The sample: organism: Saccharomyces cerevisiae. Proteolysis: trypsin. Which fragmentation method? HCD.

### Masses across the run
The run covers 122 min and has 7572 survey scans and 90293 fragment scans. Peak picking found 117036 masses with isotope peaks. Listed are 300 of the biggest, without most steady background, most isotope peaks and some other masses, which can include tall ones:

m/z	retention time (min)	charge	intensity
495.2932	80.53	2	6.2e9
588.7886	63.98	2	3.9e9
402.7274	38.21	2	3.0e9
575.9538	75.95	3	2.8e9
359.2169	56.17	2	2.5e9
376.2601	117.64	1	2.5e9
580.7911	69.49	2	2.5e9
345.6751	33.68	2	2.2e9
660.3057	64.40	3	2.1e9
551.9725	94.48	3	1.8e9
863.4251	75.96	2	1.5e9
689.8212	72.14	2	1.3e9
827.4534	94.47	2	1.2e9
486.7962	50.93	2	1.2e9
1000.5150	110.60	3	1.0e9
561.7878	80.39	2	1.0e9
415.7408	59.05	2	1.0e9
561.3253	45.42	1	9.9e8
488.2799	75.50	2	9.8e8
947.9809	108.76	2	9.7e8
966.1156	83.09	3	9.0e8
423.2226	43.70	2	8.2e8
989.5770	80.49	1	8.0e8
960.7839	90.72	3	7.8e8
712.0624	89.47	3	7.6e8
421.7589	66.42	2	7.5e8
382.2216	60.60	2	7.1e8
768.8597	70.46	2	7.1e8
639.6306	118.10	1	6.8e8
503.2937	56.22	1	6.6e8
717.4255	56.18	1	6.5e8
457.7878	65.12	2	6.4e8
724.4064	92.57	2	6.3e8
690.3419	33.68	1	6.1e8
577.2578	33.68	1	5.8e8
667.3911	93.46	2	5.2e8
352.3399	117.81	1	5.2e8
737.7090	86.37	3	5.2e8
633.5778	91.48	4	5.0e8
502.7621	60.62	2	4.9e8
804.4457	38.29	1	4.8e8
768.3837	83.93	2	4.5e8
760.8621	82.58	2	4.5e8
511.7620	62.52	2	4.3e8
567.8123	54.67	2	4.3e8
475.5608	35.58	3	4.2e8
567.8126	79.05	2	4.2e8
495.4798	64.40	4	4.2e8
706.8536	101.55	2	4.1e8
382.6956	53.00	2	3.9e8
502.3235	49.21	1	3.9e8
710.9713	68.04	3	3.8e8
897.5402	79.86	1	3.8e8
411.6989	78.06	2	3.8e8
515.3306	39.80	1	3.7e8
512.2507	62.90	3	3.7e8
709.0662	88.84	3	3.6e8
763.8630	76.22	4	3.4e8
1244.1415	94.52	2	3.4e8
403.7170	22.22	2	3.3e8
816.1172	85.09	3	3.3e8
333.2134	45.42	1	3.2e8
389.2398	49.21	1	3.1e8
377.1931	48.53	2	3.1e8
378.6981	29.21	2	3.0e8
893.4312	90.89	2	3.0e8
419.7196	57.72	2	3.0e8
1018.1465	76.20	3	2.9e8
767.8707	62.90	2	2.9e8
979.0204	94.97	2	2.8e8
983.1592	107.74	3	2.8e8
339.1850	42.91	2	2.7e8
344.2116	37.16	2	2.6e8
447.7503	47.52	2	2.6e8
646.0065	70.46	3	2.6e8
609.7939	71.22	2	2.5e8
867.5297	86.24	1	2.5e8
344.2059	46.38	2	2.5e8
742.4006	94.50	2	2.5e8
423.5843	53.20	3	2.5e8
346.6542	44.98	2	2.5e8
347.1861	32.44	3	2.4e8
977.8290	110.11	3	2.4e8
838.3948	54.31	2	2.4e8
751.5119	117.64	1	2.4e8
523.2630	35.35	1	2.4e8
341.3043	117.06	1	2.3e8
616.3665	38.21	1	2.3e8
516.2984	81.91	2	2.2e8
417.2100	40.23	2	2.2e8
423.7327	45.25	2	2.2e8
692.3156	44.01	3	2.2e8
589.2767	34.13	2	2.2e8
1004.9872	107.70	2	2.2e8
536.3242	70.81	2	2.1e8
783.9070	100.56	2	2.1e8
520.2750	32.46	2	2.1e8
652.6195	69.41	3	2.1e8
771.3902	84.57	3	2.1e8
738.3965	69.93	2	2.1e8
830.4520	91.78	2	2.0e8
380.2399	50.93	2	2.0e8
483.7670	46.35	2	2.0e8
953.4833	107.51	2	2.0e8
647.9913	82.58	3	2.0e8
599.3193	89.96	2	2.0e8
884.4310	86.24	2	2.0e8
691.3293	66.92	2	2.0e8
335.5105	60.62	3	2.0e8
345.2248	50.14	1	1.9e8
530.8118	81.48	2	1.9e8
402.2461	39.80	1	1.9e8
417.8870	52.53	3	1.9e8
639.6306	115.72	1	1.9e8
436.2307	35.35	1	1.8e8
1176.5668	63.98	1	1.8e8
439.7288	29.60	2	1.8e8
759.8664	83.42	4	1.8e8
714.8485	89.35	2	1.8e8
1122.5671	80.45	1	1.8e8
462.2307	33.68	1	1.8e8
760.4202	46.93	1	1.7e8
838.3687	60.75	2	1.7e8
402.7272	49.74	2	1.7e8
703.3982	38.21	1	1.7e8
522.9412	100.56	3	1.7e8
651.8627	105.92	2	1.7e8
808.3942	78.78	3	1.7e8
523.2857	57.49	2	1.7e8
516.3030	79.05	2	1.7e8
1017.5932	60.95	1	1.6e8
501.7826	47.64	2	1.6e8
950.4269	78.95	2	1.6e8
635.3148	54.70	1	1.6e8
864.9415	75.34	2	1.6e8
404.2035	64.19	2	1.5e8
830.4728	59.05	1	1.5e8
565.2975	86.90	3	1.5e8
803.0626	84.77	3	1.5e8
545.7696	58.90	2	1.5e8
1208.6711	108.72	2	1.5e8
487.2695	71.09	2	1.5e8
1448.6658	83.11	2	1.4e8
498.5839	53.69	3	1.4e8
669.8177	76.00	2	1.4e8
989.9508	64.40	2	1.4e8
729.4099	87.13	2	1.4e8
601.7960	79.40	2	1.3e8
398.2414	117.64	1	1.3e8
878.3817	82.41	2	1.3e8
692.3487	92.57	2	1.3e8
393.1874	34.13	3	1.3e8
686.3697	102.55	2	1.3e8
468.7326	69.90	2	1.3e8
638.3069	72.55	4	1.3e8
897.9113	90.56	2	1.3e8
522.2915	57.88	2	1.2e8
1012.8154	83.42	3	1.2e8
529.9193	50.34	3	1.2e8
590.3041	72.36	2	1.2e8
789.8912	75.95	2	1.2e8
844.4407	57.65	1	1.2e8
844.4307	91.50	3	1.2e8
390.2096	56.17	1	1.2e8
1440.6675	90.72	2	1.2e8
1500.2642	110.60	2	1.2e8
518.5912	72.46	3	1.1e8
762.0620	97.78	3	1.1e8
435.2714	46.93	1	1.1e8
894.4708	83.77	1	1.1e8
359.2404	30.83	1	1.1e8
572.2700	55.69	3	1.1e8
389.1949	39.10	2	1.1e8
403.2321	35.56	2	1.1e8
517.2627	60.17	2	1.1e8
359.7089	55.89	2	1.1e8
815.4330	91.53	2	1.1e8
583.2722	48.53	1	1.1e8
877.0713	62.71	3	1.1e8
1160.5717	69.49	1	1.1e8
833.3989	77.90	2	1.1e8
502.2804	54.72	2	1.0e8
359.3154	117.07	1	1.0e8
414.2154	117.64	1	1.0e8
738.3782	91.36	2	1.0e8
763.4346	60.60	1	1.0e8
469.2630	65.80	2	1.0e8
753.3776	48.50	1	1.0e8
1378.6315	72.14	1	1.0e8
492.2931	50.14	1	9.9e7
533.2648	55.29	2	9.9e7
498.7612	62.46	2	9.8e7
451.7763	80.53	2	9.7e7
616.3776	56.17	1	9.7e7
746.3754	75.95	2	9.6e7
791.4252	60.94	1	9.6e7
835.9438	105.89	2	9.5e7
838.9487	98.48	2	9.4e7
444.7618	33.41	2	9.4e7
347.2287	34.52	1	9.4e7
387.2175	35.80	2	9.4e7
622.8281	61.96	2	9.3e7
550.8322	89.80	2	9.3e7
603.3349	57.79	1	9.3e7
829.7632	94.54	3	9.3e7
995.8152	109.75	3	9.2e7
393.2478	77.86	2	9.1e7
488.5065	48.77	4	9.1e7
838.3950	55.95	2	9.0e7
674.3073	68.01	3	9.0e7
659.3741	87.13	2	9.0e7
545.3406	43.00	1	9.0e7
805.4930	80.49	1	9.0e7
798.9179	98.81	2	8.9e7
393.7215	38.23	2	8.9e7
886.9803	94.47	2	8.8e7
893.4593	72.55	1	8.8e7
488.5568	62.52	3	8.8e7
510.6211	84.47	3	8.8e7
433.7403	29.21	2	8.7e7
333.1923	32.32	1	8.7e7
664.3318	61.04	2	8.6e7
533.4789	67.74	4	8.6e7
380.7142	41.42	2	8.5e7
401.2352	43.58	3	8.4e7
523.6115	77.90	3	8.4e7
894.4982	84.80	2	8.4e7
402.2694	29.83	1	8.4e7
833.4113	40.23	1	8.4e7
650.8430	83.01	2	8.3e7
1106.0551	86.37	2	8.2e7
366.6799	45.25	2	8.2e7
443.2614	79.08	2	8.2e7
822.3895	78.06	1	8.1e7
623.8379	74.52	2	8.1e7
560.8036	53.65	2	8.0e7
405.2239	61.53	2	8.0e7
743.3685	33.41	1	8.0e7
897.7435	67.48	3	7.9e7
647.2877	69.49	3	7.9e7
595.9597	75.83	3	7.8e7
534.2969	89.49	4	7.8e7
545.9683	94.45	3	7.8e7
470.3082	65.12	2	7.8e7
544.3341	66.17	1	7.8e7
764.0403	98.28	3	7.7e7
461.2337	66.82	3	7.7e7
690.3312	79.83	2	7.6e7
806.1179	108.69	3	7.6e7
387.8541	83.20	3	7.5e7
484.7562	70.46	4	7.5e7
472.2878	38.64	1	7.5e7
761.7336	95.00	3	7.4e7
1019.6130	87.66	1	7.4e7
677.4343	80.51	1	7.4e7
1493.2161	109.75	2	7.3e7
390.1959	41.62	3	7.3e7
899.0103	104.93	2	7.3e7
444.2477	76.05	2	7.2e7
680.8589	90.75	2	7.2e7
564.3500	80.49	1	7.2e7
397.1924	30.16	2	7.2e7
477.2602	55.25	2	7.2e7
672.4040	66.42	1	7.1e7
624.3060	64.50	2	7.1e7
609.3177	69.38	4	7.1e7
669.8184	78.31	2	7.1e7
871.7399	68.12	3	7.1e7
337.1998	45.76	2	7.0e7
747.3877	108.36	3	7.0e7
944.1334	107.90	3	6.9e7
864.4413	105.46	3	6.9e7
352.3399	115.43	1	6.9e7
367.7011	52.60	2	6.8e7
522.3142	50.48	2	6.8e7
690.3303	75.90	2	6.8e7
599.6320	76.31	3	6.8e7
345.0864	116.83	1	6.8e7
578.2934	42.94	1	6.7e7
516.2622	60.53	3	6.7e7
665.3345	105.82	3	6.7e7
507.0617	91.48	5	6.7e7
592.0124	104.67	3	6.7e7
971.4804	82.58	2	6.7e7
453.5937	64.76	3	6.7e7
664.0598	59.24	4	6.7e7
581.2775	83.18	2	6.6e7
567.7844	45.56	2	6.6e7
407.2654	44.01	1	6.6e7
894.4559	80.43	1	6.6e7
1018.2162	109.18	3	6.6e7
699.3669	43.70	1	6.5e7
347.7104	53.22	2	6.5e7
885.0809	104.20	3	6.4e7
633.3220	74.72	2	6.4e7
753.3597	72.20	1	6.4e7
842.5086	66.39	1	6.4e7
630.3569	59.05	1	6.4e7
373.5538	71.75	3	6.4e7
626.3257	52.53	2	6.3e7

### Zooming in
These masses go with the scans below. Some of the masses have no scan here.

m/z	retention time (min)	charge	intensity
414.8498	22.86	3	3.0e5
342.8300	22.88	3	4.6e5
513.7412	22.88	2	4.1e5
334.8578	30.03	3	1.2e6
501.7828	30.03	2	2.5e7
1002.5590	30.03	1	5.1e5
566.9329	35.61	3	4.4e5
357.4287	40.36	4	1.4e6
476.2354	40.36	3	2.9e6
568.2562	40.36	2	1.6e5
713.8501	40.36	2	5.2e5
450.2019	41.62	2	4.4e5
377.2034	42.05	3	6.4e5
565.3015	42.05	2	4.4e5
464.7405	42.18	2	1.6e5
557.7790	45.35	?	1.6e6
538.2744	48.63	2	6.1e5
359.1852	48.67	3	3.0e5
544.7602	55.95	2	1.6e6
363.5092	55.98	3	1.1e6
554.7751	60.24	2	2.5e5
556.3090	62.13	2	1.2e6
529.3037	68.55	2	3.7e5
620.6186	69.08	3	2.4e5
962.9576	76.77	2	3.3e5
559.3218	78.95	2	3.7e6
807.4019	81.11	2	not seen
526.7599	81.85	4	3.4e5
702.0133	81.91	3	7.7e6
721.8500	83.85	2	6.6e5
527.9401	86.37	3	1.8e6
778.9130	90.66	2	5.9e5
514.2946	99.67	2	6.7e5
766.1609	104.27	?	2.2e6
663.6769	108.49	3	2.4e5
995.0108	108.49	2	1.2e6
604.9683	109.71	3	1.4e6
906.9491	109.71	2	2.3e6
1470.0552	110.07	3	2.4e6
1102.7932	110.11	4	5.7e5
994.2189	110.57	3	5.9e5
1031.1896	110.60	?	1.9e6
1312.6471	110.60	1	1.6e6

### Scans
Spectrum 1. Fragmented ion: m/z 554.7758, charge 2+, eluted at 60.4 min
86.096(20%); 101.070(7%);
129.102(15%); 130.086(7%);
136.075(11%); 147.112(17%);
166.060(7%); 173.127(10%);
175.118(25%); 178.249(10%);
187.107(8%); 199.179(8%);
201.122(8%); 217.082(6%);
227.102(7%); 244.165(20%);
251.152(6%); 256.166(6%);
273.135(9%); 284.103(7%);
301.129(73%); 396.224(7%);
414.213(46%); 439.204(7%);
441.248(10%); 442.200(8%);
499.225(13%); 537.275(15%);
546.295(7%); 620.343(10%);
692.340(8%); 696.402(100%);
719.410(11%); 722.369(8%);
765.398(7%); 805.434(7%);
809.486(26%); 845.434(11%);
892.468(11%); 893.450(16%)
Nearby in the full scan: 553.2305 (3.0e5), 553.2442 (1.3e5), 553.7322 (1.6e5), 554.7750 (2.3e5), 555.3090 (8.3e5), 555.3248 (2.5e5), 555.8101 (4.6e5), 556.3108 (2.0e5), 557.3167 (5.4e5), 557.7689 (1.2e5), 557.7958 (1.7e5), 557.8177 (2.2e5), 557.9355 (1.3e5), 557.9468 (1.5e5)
Sequences that fit:
1) NTC[+71.0371]VYGGVPK, probability 0.90
Identified fragments: y2 244.165, y1 147.112, y8 893.450, y1-H2O 129.102, y7 719.410, Imm-Y 136.075, y6 620.343, y1-NH3 130.086

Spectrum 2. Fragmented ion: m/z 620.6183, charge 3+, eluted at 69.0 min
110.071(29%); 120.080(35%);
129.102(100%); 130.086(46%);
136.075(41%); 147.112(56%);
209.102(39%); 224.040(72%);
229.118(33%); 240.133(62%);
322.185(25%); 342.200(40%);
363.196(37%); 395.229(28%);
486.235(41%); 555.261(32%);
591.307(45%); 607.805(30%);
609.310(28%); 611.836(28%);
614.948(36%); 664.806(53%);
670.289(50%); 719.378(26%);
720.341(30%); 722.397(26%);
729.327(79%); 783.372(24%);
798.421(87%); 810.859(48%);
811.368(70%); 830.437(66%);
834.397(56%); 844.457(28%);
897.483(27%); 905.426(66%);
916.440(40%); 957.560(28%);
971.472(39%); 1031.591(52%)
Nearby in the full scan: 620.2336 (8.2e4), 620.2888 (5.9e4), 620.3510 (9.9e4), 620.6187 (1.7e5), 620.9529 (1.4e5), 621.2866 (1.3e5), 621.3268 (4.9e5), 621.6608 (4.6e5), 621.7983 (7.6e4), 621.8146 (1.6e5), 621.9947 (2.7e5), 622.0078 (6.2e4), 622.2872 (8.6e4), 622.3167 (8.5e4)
Sequences that fit:
1) [Gln->pyro-Glu]-QKYEDLEHDQLDSTR, probability 0.99
Identified fragments: y12++ 729.327, y13++ M+1 811.368, b2 240.133, y7 834.397, y11++ 664.806, y13++ 810.859, y5 591.307, Imm-Y 136.075, y8++ 486.235, y3 363.196, precursor-NH3+++ 614.948, Imm-H 110.071, y6 719.378

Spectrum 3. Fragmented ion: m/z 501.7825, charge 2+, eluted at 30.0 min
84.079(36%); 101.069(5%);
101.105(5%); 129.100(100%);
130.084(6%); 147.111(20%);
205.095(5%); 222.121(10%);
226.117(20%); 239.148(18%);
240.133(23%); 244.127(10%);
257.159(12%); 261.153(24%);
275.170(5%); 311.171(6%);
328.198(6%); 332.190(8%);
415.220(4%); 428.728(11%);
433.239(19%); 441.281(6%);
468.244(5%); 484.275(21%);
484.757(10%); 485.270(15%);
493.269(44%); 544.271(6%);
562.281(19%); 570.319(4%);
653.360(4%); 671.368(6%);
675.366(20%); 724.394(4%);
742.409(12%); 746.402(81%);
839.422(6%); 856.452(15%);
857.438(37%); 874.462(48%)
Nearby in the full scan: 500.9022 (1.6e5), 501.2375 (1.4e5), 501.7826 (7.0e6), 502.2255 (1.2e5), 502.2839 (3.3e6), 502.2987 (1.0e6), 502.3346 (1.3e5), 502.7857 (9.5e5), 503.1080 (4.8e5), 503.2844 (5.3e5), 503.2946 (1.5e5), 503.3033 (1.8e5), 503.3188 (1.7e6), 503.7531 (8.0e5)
Sequences that fit:
1) KQAIETANK, probability 0.99
Identified fragments: y1-H2O 129.100, y7 746.402, y8 874.462, precursor-NH3++ 493.269, y8-NH3 857.438, Imm-K-NH3 84.079, y2 261.153, b2-NH3 240.133, y6 675.366, y1 147.111, y4 433.239, y5 562.281, b2-H2O 239.148, b8 856.452, b7 742.409, b2 257.159, b8++ 428.728, y2-NH3 244.127, y3 332.190, b3 328.198, y1-NH3 130.084, b4 441.281, b3-NH3 311.171, b6 671.368, b8-NH3 839.422, y5-H2O 544.271, a1 101.105, Imm-Q 101.069, b7-H2O 724.394, b5 570.319, internal-AIET 415.220, b6-H2O 653.360

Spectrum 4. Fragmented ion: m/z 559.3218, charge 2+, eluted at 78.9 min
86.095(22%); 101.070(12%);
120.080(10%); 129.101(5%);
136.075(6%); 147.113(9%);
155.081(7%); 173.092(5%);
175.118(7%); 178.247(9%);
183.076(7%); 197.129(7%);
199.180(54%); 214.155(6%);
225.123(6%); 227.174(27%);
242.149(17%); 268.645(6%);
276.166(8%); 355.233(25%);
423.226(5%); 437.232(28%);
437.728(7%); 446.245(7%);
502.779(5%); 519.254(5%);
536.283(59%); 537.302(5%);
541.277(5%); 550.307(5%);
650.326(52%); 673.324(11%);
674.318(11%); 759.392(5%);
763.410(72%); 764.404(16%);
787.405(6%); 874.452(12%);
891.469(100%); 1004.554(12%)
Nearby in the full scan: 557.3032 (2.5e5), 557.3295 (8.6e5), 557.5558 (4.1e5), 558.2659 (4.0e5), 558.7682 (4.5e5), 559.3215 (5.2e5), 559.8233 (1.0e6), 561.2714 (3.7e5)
Sequences that fit:
1) ILQLNPYTR, probability 0.99
Identified fragments: y7 891.469, y6 763.410, y4 536.283, a2 199.180, y5 650.326, y7-H2O++ 437.232, b2 227.174, b3 355.233, Imm-L/I 86.095, internal-LQ 242.149, Imm-Q 101.070, y8 1004.554, y7-NH3 874.452, y2 276.166, y1 175.118, y7-NH3++ 437.728, Imm-Y 136.075, y4++ 268.645, internal-LQ-CO 214.155, y8++ 502.779, y4-NH3 519.254

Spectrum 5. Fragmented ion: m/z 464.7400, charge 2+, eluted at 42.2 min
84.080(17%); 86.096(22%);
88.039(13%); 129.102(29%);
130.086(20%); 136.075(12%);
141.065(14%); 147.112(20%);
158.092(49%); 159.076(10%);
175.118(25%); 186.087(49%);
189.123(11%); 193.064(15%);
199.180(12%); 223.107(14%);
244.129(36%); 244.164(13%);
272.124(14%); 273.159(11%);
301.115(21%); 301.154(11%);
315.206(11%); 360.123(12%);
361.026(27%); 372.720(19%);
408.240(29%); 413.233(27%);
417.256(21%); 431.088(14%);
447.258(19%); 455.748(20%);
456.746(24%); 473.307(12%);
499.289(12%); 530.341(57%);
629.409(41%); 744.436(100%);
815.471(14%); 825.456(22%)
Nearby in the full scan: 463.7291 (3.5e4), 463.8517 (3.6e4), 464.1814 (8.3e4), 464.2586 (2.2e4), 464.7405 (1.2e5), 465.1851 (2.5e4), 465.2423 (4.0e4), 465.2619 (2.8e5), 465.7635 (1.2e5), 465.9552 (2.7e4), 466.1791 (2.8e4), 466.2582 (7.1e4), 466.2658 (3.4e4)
Sequences that fit:
1) ASAEAPSAPK, probability 0.90
Identified fragments: y1-H2O 129.102, y1 147.112, y1-NH3 130.086, Imm-K-NH3 84.080, b2-H2O 141.065, y2 244.164, y5 499.289, b2 159.076
Probably co-isolated: NADVLNKR, charge 2, m/z 465.26; its peaks: y1 175.118, b2 186.087, b3 301.115, y3 417.256, y4 530.341, y5 629.409, y6 744.436, y7 815.471

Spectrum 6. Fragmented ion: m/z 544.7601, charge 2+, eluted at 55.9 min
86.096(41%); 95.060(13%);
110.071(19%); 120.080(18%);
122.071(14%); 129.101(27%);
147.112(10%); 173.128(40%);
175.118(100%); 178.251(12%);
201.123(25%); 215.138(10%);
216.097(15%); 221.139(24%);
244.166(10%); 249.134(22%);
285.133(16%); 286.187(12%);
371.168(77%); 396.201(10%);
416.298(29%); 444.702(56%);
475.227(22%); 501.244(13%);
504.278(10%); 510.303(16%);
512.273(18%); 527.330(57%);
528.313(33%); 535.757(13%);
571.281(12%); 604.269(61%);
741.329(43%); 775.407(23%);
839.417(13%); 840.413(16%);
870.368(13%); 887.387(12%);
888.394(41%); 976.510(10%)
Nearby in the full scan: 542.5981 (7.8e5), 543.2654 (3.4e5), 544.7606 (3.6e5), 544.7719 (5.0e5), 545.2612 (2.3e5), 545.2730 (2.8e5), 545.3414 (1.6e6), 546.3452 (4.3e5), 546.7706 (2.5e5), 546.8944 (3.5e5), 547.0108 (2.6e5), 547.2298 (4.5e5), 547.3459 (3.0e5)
Sequences that fit:
1) SLFHEEGNR, probability 0.99
Identified fragments: y1 175.118, y6++ 371.168, y5 604.269, y7++ 444.702, y6 741.329, Imm-L/I 86.096, y7 888.394, a2 173.128, b2 201.123, y4 475.227, Imm-H 110.071, Imm-F 120.080, internal-FH 285.133, precursor-H2O++ 535.757, y8++ 501.244

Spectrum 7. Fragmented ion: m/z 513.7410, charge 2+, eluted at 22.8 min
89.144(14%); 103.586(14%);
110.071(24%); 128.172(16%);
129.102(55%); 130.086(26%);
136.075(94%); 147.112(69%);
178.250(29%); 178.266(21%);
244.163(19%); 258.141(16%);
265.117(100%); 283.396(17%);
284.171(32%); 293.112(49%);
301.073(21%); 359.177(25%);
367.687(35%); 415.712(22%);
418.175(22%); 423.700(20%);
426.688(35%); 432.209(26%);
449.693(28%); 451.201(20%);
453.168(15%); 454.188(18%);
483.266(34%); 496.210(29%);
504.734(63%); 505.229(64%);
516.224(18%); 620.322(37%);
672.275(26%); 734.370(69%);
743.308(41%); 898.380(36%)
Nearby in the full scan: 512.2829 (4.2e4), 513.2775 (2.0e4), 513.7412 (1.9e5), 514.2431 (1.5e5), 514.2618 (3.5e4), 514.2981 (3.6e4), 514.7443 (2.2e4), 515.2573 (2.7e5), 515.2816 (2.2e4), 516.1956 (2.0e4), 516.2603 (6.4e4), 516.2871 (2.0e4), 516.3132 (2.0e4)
Sequences that fit:
1) YENHQAHK, probability 0.99
Identified fragments: a2 265.117, Imm-Y 136.075, y6 734.370, y1 147.112, precursor-NH3++ 505.229, precursor-H2O++ 504.734, y1-H2O 129.102, b2 293.112, b6 743.308, y5 620.322, y6++ 367.687, y4 483.266, y2 284.171, b5 672.275, y1-NH3 130.086, y7++ 432.209, y6-NH3++ 359.177, Imm-H 110.071, y7-NH3++ 423.700, internal-NHQA 451.201

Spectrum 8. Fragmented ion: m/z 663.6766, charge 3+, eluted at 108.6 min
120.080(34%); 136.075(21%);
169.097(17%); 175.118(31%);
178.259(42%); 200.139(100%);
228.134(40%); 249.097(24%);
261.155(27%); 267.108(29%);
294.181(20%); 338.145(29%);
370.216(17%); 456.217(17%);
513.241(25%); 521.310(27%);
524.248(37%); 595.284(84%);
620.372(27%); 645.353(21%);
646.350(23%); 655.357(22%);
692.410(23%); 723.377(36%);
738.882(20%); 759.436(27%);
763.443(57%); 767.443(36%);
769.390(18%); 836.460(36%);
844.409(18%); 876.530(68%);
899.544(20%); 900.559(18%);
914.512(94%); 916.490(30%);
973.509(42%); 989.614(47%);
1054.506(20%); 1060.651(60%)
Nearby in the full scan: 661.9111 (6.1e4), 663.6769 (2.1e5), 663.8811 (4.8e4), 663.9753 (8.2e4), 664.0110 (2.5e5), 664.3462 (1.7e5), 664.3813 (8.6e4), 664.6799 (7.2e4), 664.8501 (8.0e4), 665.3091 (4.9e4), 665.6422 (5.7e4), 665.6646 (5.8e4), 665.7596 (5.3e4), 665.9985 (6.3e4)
Sequences that fit:
1) NITEVGTM[Oxidation]NVFFVFLNK, probability 0.90
Identified fragments: a2 200.139, y7 914.512, b2 228.134, y6 767.443, Imm-F 120.080, y5 620.372, y4 521.310, y2 261.155

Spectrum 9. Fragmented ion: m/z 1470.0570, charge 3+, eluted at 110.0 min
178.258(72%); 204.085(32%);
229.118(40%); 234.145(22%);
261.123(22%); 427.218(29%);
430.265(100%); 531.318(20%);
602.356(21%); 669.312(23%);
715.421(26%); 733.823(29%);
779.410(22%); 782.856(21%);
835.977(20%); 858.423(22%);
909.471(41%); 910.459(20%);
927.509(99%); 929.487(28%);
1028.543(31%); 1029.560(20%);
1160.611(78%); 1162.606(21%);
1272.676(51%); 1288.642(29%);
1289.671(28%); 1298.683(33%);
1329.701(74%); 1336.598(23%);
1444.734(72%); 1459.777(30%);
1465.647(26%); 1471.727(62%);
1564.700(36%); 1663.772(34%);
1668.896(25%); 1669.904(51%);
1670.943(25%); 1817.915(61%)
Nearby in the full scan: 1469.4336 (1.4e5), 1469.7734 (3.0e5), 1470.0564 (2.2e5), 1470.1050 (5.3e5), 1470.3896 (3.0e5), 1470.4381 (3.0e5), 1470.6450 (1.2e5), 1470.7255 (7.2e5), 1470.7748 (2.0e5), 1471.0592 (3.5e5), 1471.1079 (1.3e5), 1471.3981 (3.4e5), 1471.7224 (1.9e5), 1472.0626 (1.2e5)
Sequences that fit:
1) DLLSADKDAEYDEVVEIDLNTLEPYIN[Deamidated]GPFTPDLATPVSK, probability 0.90
Identified fragments: y4 430.265, y9 927.509, y13 1329.701, y14 1444.734, y17 1817.915, y12 1272.676, y17++ 909.471, b2 229.118, b14 1564.700, b15 1663.772, internal-TPDL 427.218, b13 1465.647, b12 1336.598, y15++ 779.410, internal-PY 261.123, y2 234.145, b8 858.423, b14++ 782.856, y6 602.356, y5 531.318

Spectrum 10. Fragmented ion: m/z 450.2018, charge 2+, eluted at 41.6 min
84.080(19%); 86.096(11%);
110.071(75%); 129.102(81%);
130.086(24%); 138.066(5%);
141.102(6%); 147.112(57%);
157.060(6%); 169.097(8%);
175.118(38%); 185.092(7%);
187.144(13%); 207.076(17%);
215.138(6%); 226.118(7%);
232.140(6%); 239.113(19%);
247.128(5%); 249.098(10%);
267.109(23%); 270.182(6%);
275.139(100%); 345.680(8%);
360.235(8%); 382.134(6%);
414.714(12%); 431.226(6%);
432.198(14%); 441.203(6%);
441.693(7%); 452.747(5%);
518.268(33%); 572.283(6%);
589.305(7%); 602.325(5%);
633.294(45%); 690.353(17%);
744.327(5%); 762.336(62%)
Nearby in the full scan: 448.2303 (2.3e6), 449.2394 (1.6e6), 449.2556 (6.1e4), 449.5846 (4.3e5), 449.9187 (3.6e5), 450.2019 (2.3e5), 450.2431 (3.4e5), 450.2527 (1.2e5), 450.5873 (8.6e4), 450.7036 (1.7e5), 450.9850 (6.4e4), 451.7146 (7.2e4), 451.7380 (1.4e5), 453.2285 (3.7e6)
Sequences that fit:
1) HEDTQNR, probability 0.95
Identified fragments: Imm-H 110.071, y6 762.336, y5 633.294, y1 175.118, y4 518.268, b2 267.109, a2 239.113, b2-H2O 249.098, b3 382.134, y6-H2O 744.327

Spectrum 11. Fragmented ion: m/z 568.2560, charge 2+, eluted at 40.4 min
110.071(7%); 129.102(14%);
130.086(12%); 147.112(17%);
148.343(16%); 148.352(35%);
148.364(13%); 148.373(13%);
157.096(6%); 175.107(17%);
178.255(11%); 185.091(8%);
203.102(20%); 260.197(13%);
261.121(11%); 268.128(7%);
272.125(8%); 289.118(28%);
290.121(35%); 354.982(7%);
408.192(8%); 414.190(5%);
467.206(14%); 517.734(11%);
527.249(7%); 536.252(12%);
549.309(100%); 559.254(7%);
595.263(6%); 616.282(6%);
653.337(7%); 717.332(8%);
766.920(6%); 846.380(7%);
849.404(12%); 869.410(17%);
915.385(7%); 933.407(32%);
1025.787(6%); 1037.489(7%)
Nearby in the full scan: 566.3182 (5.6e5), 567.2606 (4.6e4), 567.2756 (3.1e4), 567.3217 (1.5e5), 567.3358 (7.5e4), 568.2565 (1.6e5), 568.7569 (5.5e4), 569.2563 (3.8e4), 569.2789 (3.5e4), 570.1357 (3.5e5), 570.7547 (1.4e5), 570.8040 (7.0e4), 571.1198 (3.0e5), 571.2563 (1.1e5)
Sequences that fit:
1) TTSETAHNM[Oxidation]K, probability 0.99
Identified fragments: y8 933.407, b2 203.102, y8-CH4SO 869.410, a2 175.107, y1 147.112, y1-H2O 129.102, y8++ 467.206, y1-NH3 130.086, precursor-CH4SO++ 536.252, y9++ 517.734, b2-H2O 185.091, b3-H2O 272.125, y6 717.332, y3 408.192, precursor-H2O++ 559.254, y7 846.380, y6-CH4SO 653.337, Imm-H 110.071, y5 616.282

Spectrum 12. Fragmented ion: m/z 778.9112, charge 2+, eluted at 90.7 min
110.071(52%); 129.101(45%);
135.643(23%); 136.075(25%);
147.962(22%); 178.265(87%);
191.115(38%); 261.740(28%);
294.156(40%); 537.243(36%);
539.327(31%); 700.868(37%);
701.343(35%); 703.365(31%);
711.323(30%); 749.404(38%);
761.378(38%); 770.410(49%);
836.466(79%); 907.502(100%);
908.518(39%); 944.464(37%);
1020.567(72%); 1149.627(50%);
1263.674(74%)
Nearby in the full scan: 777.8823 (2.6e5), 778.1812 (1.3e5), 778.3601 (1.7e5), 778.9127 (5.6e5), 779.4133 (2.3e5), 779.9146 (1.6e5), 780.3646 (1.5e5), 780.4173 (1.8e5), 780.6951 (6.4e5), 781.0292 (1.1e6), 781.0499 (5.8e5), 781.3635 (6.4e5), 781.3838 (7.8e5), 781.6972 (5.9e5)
Sequences that fit:
1) VGHNELASLNLFSR, probability 0.90
Identified fragments: y8 907.502, y7 836.466, y11 1263.674, Imm-H 110.071, y10 1149.627, a2 129.101, b3 294.156, y12++ 700.868, b5 537.243

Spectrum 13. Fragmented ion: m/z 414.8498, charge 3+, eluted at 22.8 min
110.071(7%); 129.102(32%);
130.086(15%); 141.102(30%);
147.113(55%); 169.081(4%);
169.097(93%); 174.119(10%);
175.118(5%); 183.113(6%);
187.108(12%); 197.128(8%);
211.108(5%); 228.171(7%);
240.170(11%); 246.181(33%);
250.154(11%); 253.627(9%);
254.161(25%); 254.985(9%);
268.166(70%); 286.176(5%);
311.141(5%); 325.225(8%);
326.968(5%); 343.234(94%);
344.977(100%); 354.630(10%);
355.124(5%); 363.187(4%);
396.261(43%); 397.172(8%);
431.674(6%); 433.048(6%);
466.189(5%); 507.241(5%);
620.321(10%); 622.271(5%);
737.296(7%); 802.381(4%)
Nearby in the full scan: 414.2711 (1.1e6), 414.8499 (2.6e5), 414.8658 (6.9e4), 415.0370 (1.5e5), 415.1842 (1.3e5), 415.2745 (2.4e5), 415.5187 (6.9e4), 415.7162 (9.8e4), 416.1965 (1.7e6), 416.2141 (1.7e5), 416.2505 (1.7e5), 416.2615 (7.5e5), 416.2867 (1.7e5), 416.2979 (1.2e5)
Sequences that fit:
1) RPHDDDGSSEK, probability 0.99
Identified fragments: y1 147.113, y1-H2O 129.102, b2 254.161, y1-NH3 130.086, b3-H2O++ 187.108, b4++ 253.627, y7 737.296, Imm-H 110.071, b8-H2O++ 431.674, b5++ 311.141, y5 507.241, y6 622.271, y3 363.187

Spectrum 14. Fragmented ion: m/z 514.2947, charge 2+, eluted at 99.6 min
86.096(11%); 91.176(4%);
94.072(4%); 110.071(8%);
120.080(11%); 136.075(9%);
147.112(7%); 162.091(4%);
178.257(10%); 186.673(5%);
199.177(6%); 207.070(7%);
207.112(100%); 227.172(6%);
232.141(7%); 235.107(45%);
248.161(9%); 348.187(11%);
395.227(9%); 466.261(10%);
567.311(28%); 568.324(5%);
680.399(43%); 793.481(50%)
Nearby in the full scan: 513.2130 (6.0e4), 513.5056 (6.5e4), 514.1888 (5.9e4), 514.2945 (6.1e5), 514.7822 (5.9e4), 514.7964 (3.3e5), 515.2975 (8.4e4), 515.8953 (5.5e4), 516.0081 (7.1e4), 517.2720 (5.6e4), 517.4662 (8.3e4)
Sequences that fit:
1) SFLLTAFTK, probability 0.99
Identified fragments: a2 207.112, y7 793.481, b2 235.107, y6 680.399, y5 567.311, Imm-L/I 86.096, Imm-F 120.080, b3 348.187, y4 466.261, y2 248.161, y3 395.227, y1 147.112, internal-LL 227.172

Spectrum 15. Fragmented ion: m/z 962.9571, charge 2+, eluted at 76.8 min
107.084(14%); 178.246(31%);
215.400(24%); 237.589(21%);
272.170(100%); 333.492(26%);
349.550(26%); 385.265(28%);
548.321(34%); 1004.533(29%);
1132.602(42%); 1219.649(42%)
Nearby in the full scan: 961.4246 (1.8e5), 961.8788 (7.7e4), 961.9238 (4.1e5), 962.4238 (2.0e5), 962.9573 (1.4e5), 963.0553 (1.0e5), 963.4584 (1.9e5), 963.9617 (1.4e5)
Sequences that fit:
1) IDTDNM[Oxidation]SGAQNLTYIPR, probability 0.90
Identified fragments: y2 272.170, y11 1219.649, y10 1132.602, y4 548.321, y8 1004.533

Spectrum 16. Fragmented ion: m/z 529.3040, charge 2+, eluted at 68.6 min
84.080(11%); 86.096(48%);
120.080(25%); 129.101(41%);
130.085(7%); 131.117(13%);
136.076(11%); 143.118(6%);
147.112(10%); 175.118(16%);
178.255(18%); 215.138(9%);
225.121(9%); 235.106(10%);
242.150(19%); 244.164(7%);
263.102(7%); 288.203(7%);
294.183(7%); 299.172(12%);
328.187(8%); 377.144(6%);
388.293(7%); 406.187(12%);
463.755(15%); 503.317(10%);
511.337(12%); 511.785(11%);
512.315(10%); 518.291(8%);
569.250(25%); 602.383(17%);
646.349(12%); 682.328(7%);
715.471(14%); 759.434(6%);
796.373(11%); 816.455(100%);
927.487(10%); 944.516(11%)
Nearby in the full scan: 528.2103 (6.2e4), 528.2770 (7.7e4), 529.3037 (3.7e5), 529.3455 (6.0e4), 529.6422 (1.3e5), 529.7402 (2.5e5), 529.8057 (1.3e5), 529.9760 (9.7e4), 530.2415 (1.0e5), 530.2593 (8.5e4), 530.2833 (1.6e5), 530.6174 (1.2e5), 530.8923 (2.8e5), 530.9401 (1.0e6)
Sequences that fit:
1) IQGLQETIR, probability 0.99
Identified fragments: y7 816.455, Imm-L/I 86.096, b2 242.150, y1 175.118, y8-H2O++ 463.755, y5 646.349, b3 299.172, y8 944.516, y8-NH3 927.487, b2-NH3 225.121, internal-TI 215.138, y4 518.291, y2 288.203, y6 759.434

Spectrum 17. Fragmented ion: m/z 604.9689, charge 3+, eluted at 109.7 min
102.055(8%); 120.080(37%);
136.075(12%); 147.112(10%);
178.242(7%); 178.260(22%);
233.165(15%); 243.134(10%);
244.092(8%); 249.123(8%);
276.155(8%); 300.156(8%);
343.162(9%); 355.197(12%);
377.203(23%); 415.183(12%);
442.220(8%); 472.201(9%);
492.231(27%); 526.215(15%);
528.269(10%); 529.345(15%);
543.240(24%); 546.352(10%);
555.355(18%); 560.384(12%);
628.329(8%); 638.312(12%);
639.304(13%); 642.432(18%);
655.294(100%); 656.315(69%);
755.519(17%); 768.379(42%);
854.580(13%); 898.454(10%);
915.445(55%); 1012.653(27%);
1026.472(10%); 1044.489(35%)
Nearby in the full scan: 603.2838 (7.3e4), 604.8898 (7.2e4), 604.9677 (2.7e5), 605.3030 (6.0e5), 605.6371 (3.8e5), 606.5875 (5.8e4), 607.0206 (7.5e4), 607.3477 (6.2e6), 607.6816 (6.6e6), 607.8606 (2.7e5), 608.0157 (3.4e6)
Sequences that fit:
1) QDVEALIEFIYDTEK, probability 0.99
Identified fragments: y5 655.294, b6 656.315, y7 915.445, y6 768.379, Imm-F 120.080, y8 1044.489, y4 492.231, b5 543.240, y3 377.203, b5-NH3 526.215, b6-NH3 639.304, Imm-Y 136.075, b6-H2O 638.312, internal-DVEA 415.183, y8-H2O 1026.472, y1 147.112, internal-IE 243.134, b8 898.454, b4 472.201, b3 343.162, Imm-E 102.055, internal-VEA 300.156, y2 276.155, a6 628.329, b2 244.092

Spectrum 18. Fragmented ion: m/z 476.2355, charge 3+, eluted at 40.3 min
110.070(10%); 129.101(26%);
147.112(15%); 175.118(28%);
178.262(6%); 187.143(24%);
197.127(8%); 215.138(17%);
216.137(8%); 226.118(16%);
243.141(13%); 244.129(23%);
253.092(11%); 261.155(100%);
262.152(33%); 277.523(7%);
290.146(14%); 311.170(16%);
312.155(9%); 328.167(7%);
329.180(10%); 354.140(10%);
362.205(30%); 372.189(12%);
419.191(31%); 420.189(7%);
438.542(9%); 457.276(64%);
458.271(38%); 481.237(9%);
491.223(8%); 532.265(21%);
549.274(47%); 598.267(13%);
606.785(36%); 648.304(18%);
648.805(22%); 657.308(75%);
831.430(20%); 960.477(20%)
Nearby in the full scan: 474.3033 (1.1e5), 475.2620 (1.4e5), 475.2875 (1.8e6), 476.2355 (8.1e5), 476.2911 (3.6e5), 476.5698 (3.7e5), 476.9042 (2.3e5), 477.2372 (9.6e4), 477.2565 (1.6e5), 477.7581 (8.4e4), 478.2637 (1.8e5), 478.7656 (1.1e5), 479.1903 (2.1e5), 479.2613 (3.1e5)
Sequences that fit:
1) ITDHEGNKIEDR, probability 0.99
Identified fragments: y11++ 657.308, y9++ 549.274, y10++ 606.785, y3 419.191, y1 175.118, a2 187.143, y11-NH3++ 648.805, y4 532.265, y7 831.430, y8 960.477, y11-H2O++ 648.304, b2 215.138, y2 290.146, y10-NH3++ 598.267, internal-DH 253.092, internal-TDH 354.140, Imm-H 110.070, y11+++ 438.542, b3-H2O 312.155, b2-H2O 197.127

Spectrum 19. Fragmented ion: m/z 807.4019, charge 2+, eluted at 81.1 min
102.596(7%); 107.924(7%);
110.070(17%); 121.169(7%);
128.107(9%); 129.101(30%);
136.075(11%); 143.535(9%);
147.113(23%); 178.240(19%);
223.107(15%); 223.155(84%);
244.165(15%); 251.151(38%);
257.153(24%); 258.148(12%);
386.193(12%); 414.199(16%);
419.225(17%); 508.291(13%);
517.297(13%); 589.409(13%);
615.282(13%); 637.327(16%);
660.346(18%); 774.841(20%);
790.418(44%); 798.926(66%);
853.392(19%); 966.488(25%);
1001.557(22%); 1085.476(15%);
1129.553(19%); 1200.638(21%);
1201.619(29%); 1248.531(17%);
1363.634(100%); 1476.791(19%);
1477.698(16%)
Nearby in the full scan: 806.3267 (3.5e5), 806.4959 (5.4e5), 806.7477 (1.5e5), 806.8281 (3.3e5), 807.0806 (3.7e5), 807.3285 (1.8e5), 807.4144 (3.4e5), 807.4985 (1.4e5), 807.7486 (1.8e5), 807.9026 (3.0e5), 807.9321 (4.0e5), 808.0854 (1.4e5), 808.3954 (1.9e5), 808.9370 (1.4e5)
Sequences that fit:
1) HIYAYLTDEYAVR, probability 0.99
Identified fragments: y11 1363.634, a2 223.155, b2 251.151, y8 966.488, y9 1129.553, y7 853.392, Imm-H 110.070, y5 637.327, y4 508.291, Imm-Y 136.075

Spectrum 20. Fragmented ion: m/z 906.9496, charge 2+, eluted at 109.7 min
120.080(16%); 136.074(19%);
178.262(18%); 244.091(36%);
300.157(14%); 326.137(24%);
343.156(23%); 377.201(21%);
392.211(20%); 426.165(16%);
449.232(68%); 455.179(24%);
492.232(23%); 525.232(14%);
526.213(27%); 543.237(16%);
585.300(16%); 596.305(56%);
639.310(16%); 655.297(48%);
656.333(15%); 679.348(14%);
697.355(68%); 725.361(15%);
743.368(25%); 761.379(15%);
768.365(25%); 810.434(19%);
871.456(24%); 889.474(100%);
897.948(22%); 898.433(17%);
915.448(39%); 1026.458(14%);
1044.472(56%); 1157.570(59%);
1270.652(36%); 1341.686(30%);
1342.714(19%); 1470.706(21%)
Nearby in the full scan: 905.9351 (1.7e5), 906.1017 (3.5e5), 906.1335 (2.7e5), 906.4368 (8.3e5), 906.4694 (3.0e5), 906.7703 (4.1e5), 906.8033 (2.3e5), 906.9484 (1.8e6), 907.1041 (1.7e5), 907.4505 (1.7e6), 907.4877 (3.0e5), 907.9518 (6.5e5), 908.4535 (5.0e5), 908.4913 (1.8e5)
The same neutral mass as scan 17, at another charge and at about the same time. Shared peaks include that scan's b3, b5, y3, y4, y5, y6, y7 and y8.
Sequences that fit:
1) QDVEALIEFIYDTEK, probability 0.99
Identified fragments: y9 1157.570, y8 1044.472, y5 655.297, y7 915.448, y10 1270.652, b2 244.091, y11 1341.686, b5-NH3 526.213, y6 768.365, b4-NH3 455.179, b3-NH3 326.137, y4 492.232, b3 343.156, precursor-H2O++ 897.948, y3 377.201, y12 1470.706, Imm-Y 136.074, precursor-NH3++ 898.433, Imm-F 120.080, b5 543.237, b6-NH3 639.310, b6 656.333, y8-H2O 1026.458, b5-H2O 525.232

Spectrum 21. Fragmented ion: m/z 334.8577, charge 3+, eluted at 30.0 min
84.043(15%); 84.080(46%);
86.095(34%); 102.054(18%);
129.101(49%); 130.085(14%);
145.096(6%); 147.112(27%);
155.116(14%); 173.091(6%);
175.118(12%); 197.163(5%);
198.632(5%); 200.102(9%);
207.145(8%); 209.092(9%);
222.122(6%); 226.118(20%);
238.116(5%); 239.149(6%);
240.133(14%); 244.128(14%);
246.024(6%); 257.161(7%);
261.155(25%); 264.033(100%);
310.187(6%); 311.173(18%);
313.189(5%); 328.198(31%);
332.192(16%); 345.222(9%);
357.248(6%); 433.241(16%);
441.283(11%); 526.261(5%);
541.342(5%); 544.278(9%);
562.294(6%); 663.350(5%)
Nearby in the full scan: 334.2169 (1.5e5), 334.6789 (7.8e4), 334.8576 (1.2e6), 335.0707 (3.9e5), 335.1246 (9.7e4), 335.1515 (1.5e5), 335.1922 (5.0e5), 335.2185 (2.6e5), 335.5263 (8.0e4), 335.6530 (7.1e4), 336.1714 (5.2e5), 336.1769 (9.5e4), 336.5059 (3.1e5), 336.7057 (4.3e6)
The same neutral mass as scan 3, in a different charge state and at about the same time. The peaks in common include that scan's b2, b3, b4, y1, y2, y3 and y4.
Sequences that fit:
1) KQAIETANK, probability 0.99
Identified fragments: y1-H2O 129.101, Imm-K-NH3 84.080, Imm-L/I 86.095, b3 328.198, y1 147.112, y2 261.155, Imm-E 102.054, b3-NH3 311.173, y3 332.192, y4 433.241, Imm-E-H2O 84.043, y1-NH3 130.085, y2-NH3 244.128, b2-NH3 240.133, b4 441.283, internal-QA 200.102, y5-H2O 544.278, b2 257.161, internal-TA-CO 145.096, internal-TA 173.091, b3-H2O 310.187, b2-H2O 239.149, internal-QAI 313.189

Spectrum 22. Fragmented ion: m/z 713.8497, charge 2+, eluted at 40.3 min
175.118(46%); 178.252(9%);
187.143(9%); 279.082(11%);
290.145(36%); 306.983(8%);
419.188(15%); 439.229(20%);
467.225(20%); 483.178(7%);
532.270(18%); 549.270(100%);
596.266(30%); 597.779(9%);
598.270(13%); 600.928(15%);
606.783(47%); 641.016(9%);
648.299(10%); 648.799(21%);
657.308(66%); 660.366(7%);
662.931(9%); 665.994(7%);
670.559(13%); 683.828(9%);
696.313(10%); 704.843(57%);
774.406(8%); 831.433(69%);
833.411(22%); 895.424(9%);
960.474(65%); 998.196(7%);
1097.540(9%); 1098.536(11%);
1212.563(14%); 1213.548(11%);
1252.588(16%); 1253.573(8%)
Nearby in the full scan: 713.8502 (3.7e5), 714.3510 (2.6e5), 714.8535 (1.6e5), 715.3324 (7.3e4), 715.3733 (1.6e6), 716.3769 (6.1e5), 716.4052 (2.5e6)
The same neutral mass as scan 18, at another charge and at about the same time. The peaks in common include that scan's y2, y3, y4, y7, y8, y9++, y10++ and y11++.
Sequences that fit:
1) ITDHEGNKIEDR, probability 0.99
Identified fragments: y9++ 549.270, y7 831.433, y11++ 657.308, y8 960.474, precursor-H2O++ 704.843, y10++ 606.783, y1 175.118, y2 290.145, b5 596.266, y11-NH3++ 648.799, a4 439.229, b4 467.225, y4 532.270, b11 1252.588, y3 419.188, y10 1212.563, y10-NH3++ 598.270, y9 M+1 1098.536, y11-H2O++ 648.299, a2 187.143, y9 1097.540, y10-H2O++ 597.779, b8 895.424, y6 774.406, y5 660.366

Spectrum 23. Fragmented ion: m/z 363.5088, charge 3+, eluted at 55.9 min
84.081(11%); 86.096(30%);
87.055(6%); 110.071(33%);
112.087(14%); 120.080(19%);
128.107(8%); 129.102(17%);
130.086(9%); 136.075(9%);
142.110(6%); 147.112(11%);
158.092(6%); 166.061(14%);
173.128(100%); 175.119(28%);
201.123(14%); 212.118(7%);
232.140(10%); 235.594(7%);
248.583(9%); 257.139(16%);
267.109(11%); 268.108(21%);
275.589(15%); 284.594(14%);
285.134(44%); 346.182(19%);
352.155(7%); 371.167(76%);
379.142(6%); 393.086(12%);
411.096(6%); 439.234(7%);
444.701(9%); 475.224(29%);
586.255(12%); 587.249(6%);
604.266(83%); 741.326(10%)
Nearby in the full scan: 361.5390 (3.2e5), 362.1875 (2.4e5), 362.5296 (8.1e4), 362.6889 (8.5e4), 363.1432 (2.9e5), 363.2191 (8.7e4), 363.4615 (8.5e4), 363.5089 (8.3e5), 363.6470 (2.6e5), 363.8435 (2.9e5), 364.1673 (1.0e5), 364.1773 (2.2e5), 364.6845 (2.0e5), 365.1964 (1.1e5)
Same neutral mass as scan 6, in a different charge state and at about the same time. The peaks in common include that scan's b2, y1, y4, y5, y6, y6++ and y7++.
Sequences that fit:
1) SLFHEEGNR, probability 0.99
Identified fragments: a2 173.128, y5 604.266, y6++ 371.167, internal-FH 285.134, Imm-H 110.071, Imm-L/I 86.096, y4 475.224, y1 175.119, y3 346.182, Imm-F 120.080, internal-FH-CO 257.139, Imm-R-NH3 112.087, b2 201.123, y5-H2O 586.255, internal-HE 267.109, y6 741.326, y7++ 444.701, Imm-N 87.055, y1-NH3 158.092

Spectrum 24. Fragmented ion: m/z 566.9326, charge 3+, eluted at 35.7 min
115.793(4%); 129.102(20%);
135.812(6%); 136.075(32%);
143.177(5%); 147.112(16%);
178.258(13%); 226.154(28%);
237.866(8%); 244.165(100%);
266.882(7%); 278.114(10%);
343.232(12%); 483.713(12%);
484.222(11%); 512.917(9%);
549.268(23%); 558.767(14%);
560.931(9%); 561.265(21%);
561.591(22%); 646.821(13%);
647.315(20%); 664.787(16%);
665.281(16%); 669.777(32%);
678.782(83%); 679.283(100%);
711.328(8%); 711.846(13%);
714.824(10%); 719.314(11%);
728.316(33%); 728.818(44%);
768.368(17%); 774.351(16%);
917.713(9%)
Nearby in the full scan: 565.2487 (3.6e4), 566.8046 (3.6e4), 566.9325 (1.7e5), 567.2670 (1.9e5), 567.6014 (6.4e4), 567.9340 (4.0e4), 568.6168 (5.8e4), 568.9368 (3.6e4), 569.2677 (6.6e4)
Sequences that fit:
1) YNEHRHESSSEVPK, probability 0.99
Identified fragments: b11++ M+1 679.283, y2 244.165, b11++ 678.782, b12++ M+1 728.818, b12++ 728.316, b11-H2O++ 669.777, Imm-Y 136.075, y2-H2O 226.154, y1-H2O 129.102, y13++ 768.368, y1 147.112, y11++ 646.821, y3 343.232, b7++ 483.713, b12-H2O++ 719.314, b2 278.114, precursor-H2O+++ 560.931

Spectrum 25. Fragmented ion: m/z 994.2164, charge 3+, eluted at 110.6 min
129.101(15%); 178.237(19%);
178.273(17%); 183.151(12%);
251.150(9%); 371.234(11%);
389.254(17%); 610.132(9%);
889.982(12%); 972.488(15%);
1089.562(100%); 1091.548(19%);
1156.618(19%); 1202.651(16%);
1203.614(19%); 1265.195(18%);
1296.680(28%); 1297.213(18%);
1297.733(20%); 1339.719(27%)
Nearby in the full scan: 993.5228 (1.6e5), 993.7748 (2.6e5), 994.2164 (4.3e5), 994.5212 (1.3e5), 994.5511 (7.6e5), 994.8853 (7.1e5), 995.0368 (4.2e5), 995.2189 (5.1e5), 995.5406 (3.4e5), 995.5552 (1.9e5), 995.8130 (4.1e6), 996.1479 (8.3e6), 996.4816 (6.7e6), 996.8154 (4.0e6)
Sequences that fit:
1) KFLPAADALLEM[Oxidation]IVLHLPSPVTAQAYR, probability 0.60
2) none of these, probability 0.40
Identified fragments: y10 1089.562, y24++ 1296.680, y12 1339.719, b3 389.254, y11 1202.651, b16++ 889.982, internal-LH 251.150

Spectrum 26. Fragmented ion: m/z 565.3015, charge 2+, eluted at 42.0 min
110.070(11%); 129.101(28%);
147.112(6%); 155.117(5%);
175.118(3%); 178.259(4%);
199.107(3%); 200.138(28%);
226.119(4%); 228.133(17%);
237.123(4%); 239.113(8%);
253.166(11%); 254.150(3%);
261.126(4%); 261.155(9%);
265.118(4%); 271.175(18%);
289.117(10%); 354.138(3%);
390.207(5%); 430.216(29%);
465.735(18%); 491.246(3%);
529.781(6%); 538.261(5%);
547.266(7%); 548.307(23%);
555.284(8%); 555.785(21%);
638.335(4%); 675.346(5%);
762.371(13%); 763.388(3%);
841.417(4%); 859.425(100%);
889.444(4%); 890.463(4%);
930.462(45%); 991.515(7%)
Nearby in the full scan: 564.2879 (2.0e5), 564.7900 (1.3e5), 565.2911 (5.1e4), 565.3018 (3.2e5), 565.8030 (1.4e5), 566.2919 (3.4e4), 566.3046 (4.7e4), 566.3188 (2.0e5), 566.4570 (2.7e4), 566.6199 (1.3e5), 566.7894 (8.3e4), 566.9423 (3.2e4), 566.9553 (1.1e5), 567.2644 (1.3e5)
Sequences that fit:
1) AKAPSGLDQSR, probability 0.99
Identified fragments: y8 859.425, y9 930.462, y8++ 430.216, b2 200.138, b3 271.175, y9++ 465.735, b5++ 228.133, y7 762.371, b3-H2O 253.166, y10++ 529.781, y6 675.346, y3 390.207, y8-H2O 841.417, y1 175.118, b3-NH3 254.150

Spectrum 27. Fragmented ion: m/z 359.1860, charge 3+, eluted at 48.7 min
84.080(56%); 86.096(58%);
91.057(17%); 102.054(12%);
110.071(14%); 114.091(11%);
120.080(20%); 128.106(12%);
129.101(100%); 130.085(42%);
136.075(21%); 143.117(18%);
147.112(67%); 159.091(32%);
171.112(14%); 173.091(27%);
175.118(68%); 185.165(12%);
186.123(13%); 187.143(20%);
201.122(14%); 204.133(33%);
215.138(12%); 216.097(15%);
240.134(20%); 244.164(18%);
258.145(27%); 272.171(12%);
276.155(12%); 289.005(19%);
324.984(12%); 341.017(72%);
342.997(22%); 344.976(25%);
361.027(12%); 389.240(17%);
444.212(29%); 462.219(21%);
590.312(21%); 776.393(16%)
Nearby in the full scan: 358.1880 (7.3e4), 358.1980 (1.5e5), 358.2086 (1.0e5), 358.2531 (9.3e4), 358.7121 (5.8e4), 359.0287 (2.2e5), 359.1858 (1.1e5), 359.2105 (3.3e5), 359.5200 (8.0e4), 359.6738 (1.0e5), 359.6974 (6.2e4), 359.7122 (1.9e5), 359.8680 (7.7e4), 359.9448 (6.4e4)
Sequences that fit:
1) VAEWKEEGK, probability 0.99
Identified fragments: y1-H2O 129.101, y1 147.112, Imm-K-NH3 84.080, y1-NH3 130.085, y2 204.133, Imm-W 159.091, y4-H2O 444.212, y4 462.219, y5 590.312, a2 143.117, y6 776.393, b2 171.112, y2-H2O 186.123, Imm-E 102.054

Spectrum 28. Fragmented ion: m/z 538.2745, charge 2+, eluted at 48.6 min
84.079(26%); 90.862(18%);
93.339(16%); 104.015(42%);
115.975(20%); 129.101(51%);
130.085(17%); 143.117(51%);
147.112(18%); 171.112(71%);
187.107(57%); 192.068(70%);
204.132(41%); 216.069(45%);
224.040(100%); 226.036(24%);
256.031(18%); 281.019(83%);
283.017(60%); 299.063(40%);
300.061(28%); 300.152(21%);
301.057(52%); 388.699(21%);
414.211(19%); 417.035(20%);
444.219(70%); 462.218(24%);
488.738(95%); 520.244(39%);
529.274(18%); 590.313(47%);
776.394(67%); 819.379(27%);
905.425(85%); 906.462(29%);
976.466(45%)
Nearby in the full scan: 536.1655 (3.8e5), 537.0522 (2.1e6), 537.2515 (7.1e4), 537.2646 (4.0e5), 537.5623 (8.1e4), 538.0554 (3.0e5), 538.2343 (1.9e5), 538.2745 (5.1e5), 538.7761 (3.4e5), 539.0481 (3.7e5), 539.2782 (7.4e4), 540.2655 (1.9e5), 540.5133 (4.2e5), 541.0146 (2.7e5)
The same neutral mass as scan 27, in a different charge state and at about the same time. Recurring here: that scan's b2, y1, y2, y4, y5 and y6.
Sequences that fit:
1) VAEWKEEGK, probability 0.99
Identified fragments: y8++ 488.738, y7 905.425, b2 171.112, y7-H2O++ 444.219, y6 776.394, y2-NH3 187.107, y1-H2O 129.101, a2 143.117, y5 590.313, y8 976.466, y2 204.132, Imm-K-NH3 84.079, y4 462.218, y6++ 388.699, b3 300.152, y1 147.112, precursor-H2O++ 529.274, y1-NH3 130.085

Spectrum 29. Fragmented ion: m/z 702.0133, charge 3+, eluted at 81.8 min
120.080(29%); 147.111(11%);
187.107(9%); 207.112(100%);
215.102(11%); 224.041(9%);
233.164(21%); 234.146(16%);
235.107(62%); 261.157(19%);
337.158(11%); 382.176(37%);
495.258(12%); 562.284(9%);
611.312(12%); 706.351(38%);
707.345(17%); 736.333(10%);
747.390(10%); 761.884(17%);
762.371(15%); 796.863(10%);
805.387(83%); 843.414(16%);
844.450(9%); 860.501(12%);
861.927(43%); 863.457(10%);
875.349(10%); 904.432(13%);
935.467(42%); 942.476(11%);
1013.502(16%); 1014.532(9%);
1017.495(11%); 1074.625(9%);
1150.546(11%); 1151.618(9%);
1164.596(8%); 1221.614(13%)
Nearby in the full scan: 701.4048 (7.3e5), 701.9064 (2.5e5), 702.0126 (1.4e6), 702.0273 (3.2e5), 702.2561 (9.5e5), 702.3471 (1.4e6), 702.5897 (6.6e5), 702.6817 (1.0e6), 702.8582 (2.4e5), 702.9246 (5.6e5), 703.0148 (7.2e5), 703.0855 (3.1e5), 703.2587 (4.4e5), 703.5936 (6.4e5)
Sequences that fit:
1) SFFLSSDVAHAVHPNYANK, probability 0.99
Identified fragments: a2 207.112, b15++ 805.387, b2 235.107, y16++ 861.927, y17++ 935.467, y6 706.351, b3 382.176, Imm-F 120.080, y2 261.157, y14++ 761.884, y9 1013.502, y7 843.414, y11 1221.614, y11++ 611.312, b4 495.258, y1 147.111, y8 942.476, internal-DV 215.102, b15-NH3++ 796.863, internal-DV-CO 187.107

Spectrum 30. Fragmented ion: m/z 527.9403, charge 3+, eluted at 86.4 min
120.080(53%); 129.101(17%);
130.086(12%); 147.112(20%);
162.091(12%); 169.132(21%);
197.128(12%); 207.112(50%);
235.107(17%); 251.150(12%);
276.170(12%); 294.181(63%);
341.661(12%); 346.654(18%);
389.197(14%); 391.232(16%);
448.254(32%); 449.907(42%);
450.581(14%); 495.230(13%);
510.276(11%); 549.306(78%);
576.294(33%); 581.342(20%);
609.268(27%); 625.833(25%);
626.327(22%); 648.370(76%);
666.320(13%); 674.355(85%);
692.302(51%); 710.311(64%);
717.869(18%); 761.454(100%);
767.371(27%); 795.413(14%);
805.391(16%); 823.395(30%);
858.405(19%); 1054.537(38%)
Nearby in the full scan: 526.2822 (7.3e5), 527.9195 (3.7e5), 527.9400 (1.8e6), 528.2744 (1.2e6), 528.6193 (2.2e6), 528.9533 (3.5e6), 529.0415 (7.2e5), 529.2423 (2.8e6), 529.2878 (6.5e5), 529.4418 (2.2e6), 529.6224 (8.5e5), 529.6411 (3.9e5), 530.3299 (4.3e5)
Sequences that fit:
1) FSPVIRDPNFDFK, probability 0.99
Identified fragments: y11++ 674.355, y2 294.181, Imm-F 120.080, a2 207.112, y11+++ 449.907, y9++ 576.294, y6 767.371, y10++ 625.833, y1 147.112, internal-PVIRD 581.342, y12++ 717.869, b2 235.107, y1-H2O 129.101, y1-NH3 130.086, y2-H2O 276.170

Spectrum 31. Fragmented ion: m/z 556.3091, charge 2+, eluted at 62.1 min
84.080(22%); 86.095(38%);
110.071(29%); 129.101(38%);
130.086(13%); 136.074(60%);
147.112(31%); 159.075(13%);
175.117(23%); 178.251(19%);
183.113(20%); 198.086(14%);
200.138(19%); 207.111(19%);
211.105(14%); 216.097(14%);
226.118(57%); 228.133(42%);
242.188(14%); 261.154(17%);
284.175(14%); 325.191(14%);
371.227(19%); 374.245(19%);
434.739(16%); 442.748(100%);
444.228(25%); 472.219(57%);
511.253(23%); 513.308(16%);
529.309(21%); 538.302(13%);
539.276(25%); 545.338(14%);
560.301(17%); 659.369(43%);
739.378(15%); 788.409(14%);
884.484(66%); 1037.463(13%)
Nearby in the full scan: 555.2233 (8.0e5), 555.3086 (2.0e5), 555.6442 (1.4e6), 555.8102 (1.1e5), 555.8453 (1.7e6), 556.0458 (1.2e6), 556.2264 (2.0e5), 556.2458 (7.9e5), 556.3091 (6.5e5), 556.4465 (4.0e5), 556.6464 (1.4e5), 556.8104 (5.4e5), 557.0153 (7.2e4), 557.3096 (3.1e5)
Sequences that fit:
1) LNPQVADINK, probability 0.99
Identified fragments: y8++ 442.748, y8 884.484, internal-PQ 226.118, y6 659.369, b2 228.133, y1-H2O 129.101, Imm-L/I 86.095, y1 147.112, Imm-K-NH3 84.080, y3 374.245, a2 200.138, y5 560.301, y2 261.154, b3 325.191, b2-NH3 211.105, y1-NH3 130.086

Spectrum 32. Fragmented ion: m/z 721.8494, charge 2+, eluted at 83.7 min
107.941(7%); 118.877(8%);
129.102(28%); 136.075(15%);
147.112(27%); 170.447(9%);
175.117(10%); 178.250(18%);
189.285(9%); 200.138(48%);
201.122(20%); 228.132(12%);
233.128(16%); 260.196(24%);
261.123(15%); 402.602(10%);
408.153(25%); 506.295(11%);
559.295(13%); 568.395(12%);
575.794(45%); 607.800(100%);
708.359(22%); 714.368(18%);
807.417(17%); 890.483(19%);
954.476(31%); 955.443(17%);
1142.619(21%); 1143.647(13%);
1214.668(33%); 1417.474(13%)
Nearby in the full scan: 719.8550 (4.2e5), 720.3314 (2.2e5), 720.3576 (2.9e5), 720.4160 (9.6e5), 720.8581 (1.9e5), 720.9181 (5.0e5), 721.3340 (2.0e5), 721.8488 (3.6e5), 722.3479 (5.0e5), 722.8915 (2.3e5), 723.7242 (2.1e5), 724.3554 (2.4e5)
Sequences that fit:
1) DIPYM[Oxidation]VSDVM[Oxidation]LK, probability 0.99
Identified fragments: y10++ 607.800, y10-CH4SO++ 575.794, y8 954.476, y1-H2O 129.102, y1 147.112, y2 260.196, y6 708.359, a2 201.122, y7 807.417, Imm-Y 136.075, y4 506.295

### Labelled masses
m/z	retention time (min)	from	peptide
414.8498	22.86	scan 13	RPHDDDGSSEK
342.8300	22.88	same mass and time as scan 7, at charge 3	YENHQAHK
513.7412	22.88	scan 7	YENHQAHK
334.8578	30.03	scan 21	KQAIETANK
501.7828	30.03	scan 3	KQAIETANK
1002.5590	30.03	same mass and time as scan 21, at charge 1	KQAIETANK
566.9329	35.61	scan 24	YNEHRHESSSEVPK
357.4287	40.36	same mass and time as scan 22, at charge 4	ITDHEGNKIEDR
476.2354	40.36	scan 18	ITDHEGNKIEDR
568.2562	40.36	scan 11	TTSETAHNM[Oxidation]K
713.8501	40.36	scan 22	ITDHEGNKIEDR
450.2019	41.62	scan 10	HEDTQNR
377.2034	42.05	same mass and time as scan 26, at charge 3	AKAPSGLDQSR
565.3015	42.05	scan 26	AKAPSGLDQSR
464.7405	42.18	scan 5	ASAEAPSAPK
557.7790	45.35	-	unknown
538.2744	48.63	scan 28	VAEWKEEGK
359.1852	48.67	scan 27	VAEWKEEGK
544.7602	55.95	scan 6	SLFHEEGNR
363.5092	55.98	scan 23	SLFHEEGNR
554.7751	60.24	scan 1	NTC[+71.0371]VYGGVPK
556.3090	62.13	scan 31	LNPQVADINK
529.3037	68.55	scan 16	IQGLQETIR
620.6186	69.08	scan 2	[Gln->pyro-Glu]-QKYEDLEHDQLDSTR
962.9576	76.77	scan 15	IDTDNM[Oxidation]SGAQNLTYIPR
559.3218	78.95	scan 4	ILQLNPYTR
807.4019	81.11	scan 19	HIYAYLTDEYAVR
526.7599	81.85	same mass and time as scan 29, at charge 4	SFFLSSDVAHAVHPNYANK
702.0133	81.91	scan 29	SFFLSSDVAHAVHPNYANK
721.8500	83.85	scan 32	DIPYM[Oxidation]VSDVM[Oxidation]LK
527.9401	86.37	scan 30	FSPVIRDPNFDFK
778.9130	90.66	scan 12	VGHNELASLNLFSR
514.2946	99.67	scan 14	SFLLTAFTK
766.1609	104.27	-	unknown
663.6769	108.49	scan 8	NITEVGTM[Oxidation]NVFFVFLNK
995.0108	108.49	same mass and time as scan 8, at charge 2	NITEVGTM[Oxidation]NVFFVFLNK
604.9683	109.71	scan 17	QDVEALIEFIYDTEK
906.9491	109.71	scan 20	QDVEALIEFIYDTEK
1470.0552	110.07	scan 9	DLLSADKDAEYDEVVEIDLNTLEPYIN[Deamidated]GPFTPDLATPVSK
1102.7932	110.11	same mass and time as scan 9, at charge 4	DLLSADKDAEYDEVVEIDLNTLEPYIN[Deamidated]GPFTPDLATPVSK
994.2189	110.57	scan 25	KFLPAADALLEM[Oxidation]IVLHLPSPVTAQAYR (uncertain)
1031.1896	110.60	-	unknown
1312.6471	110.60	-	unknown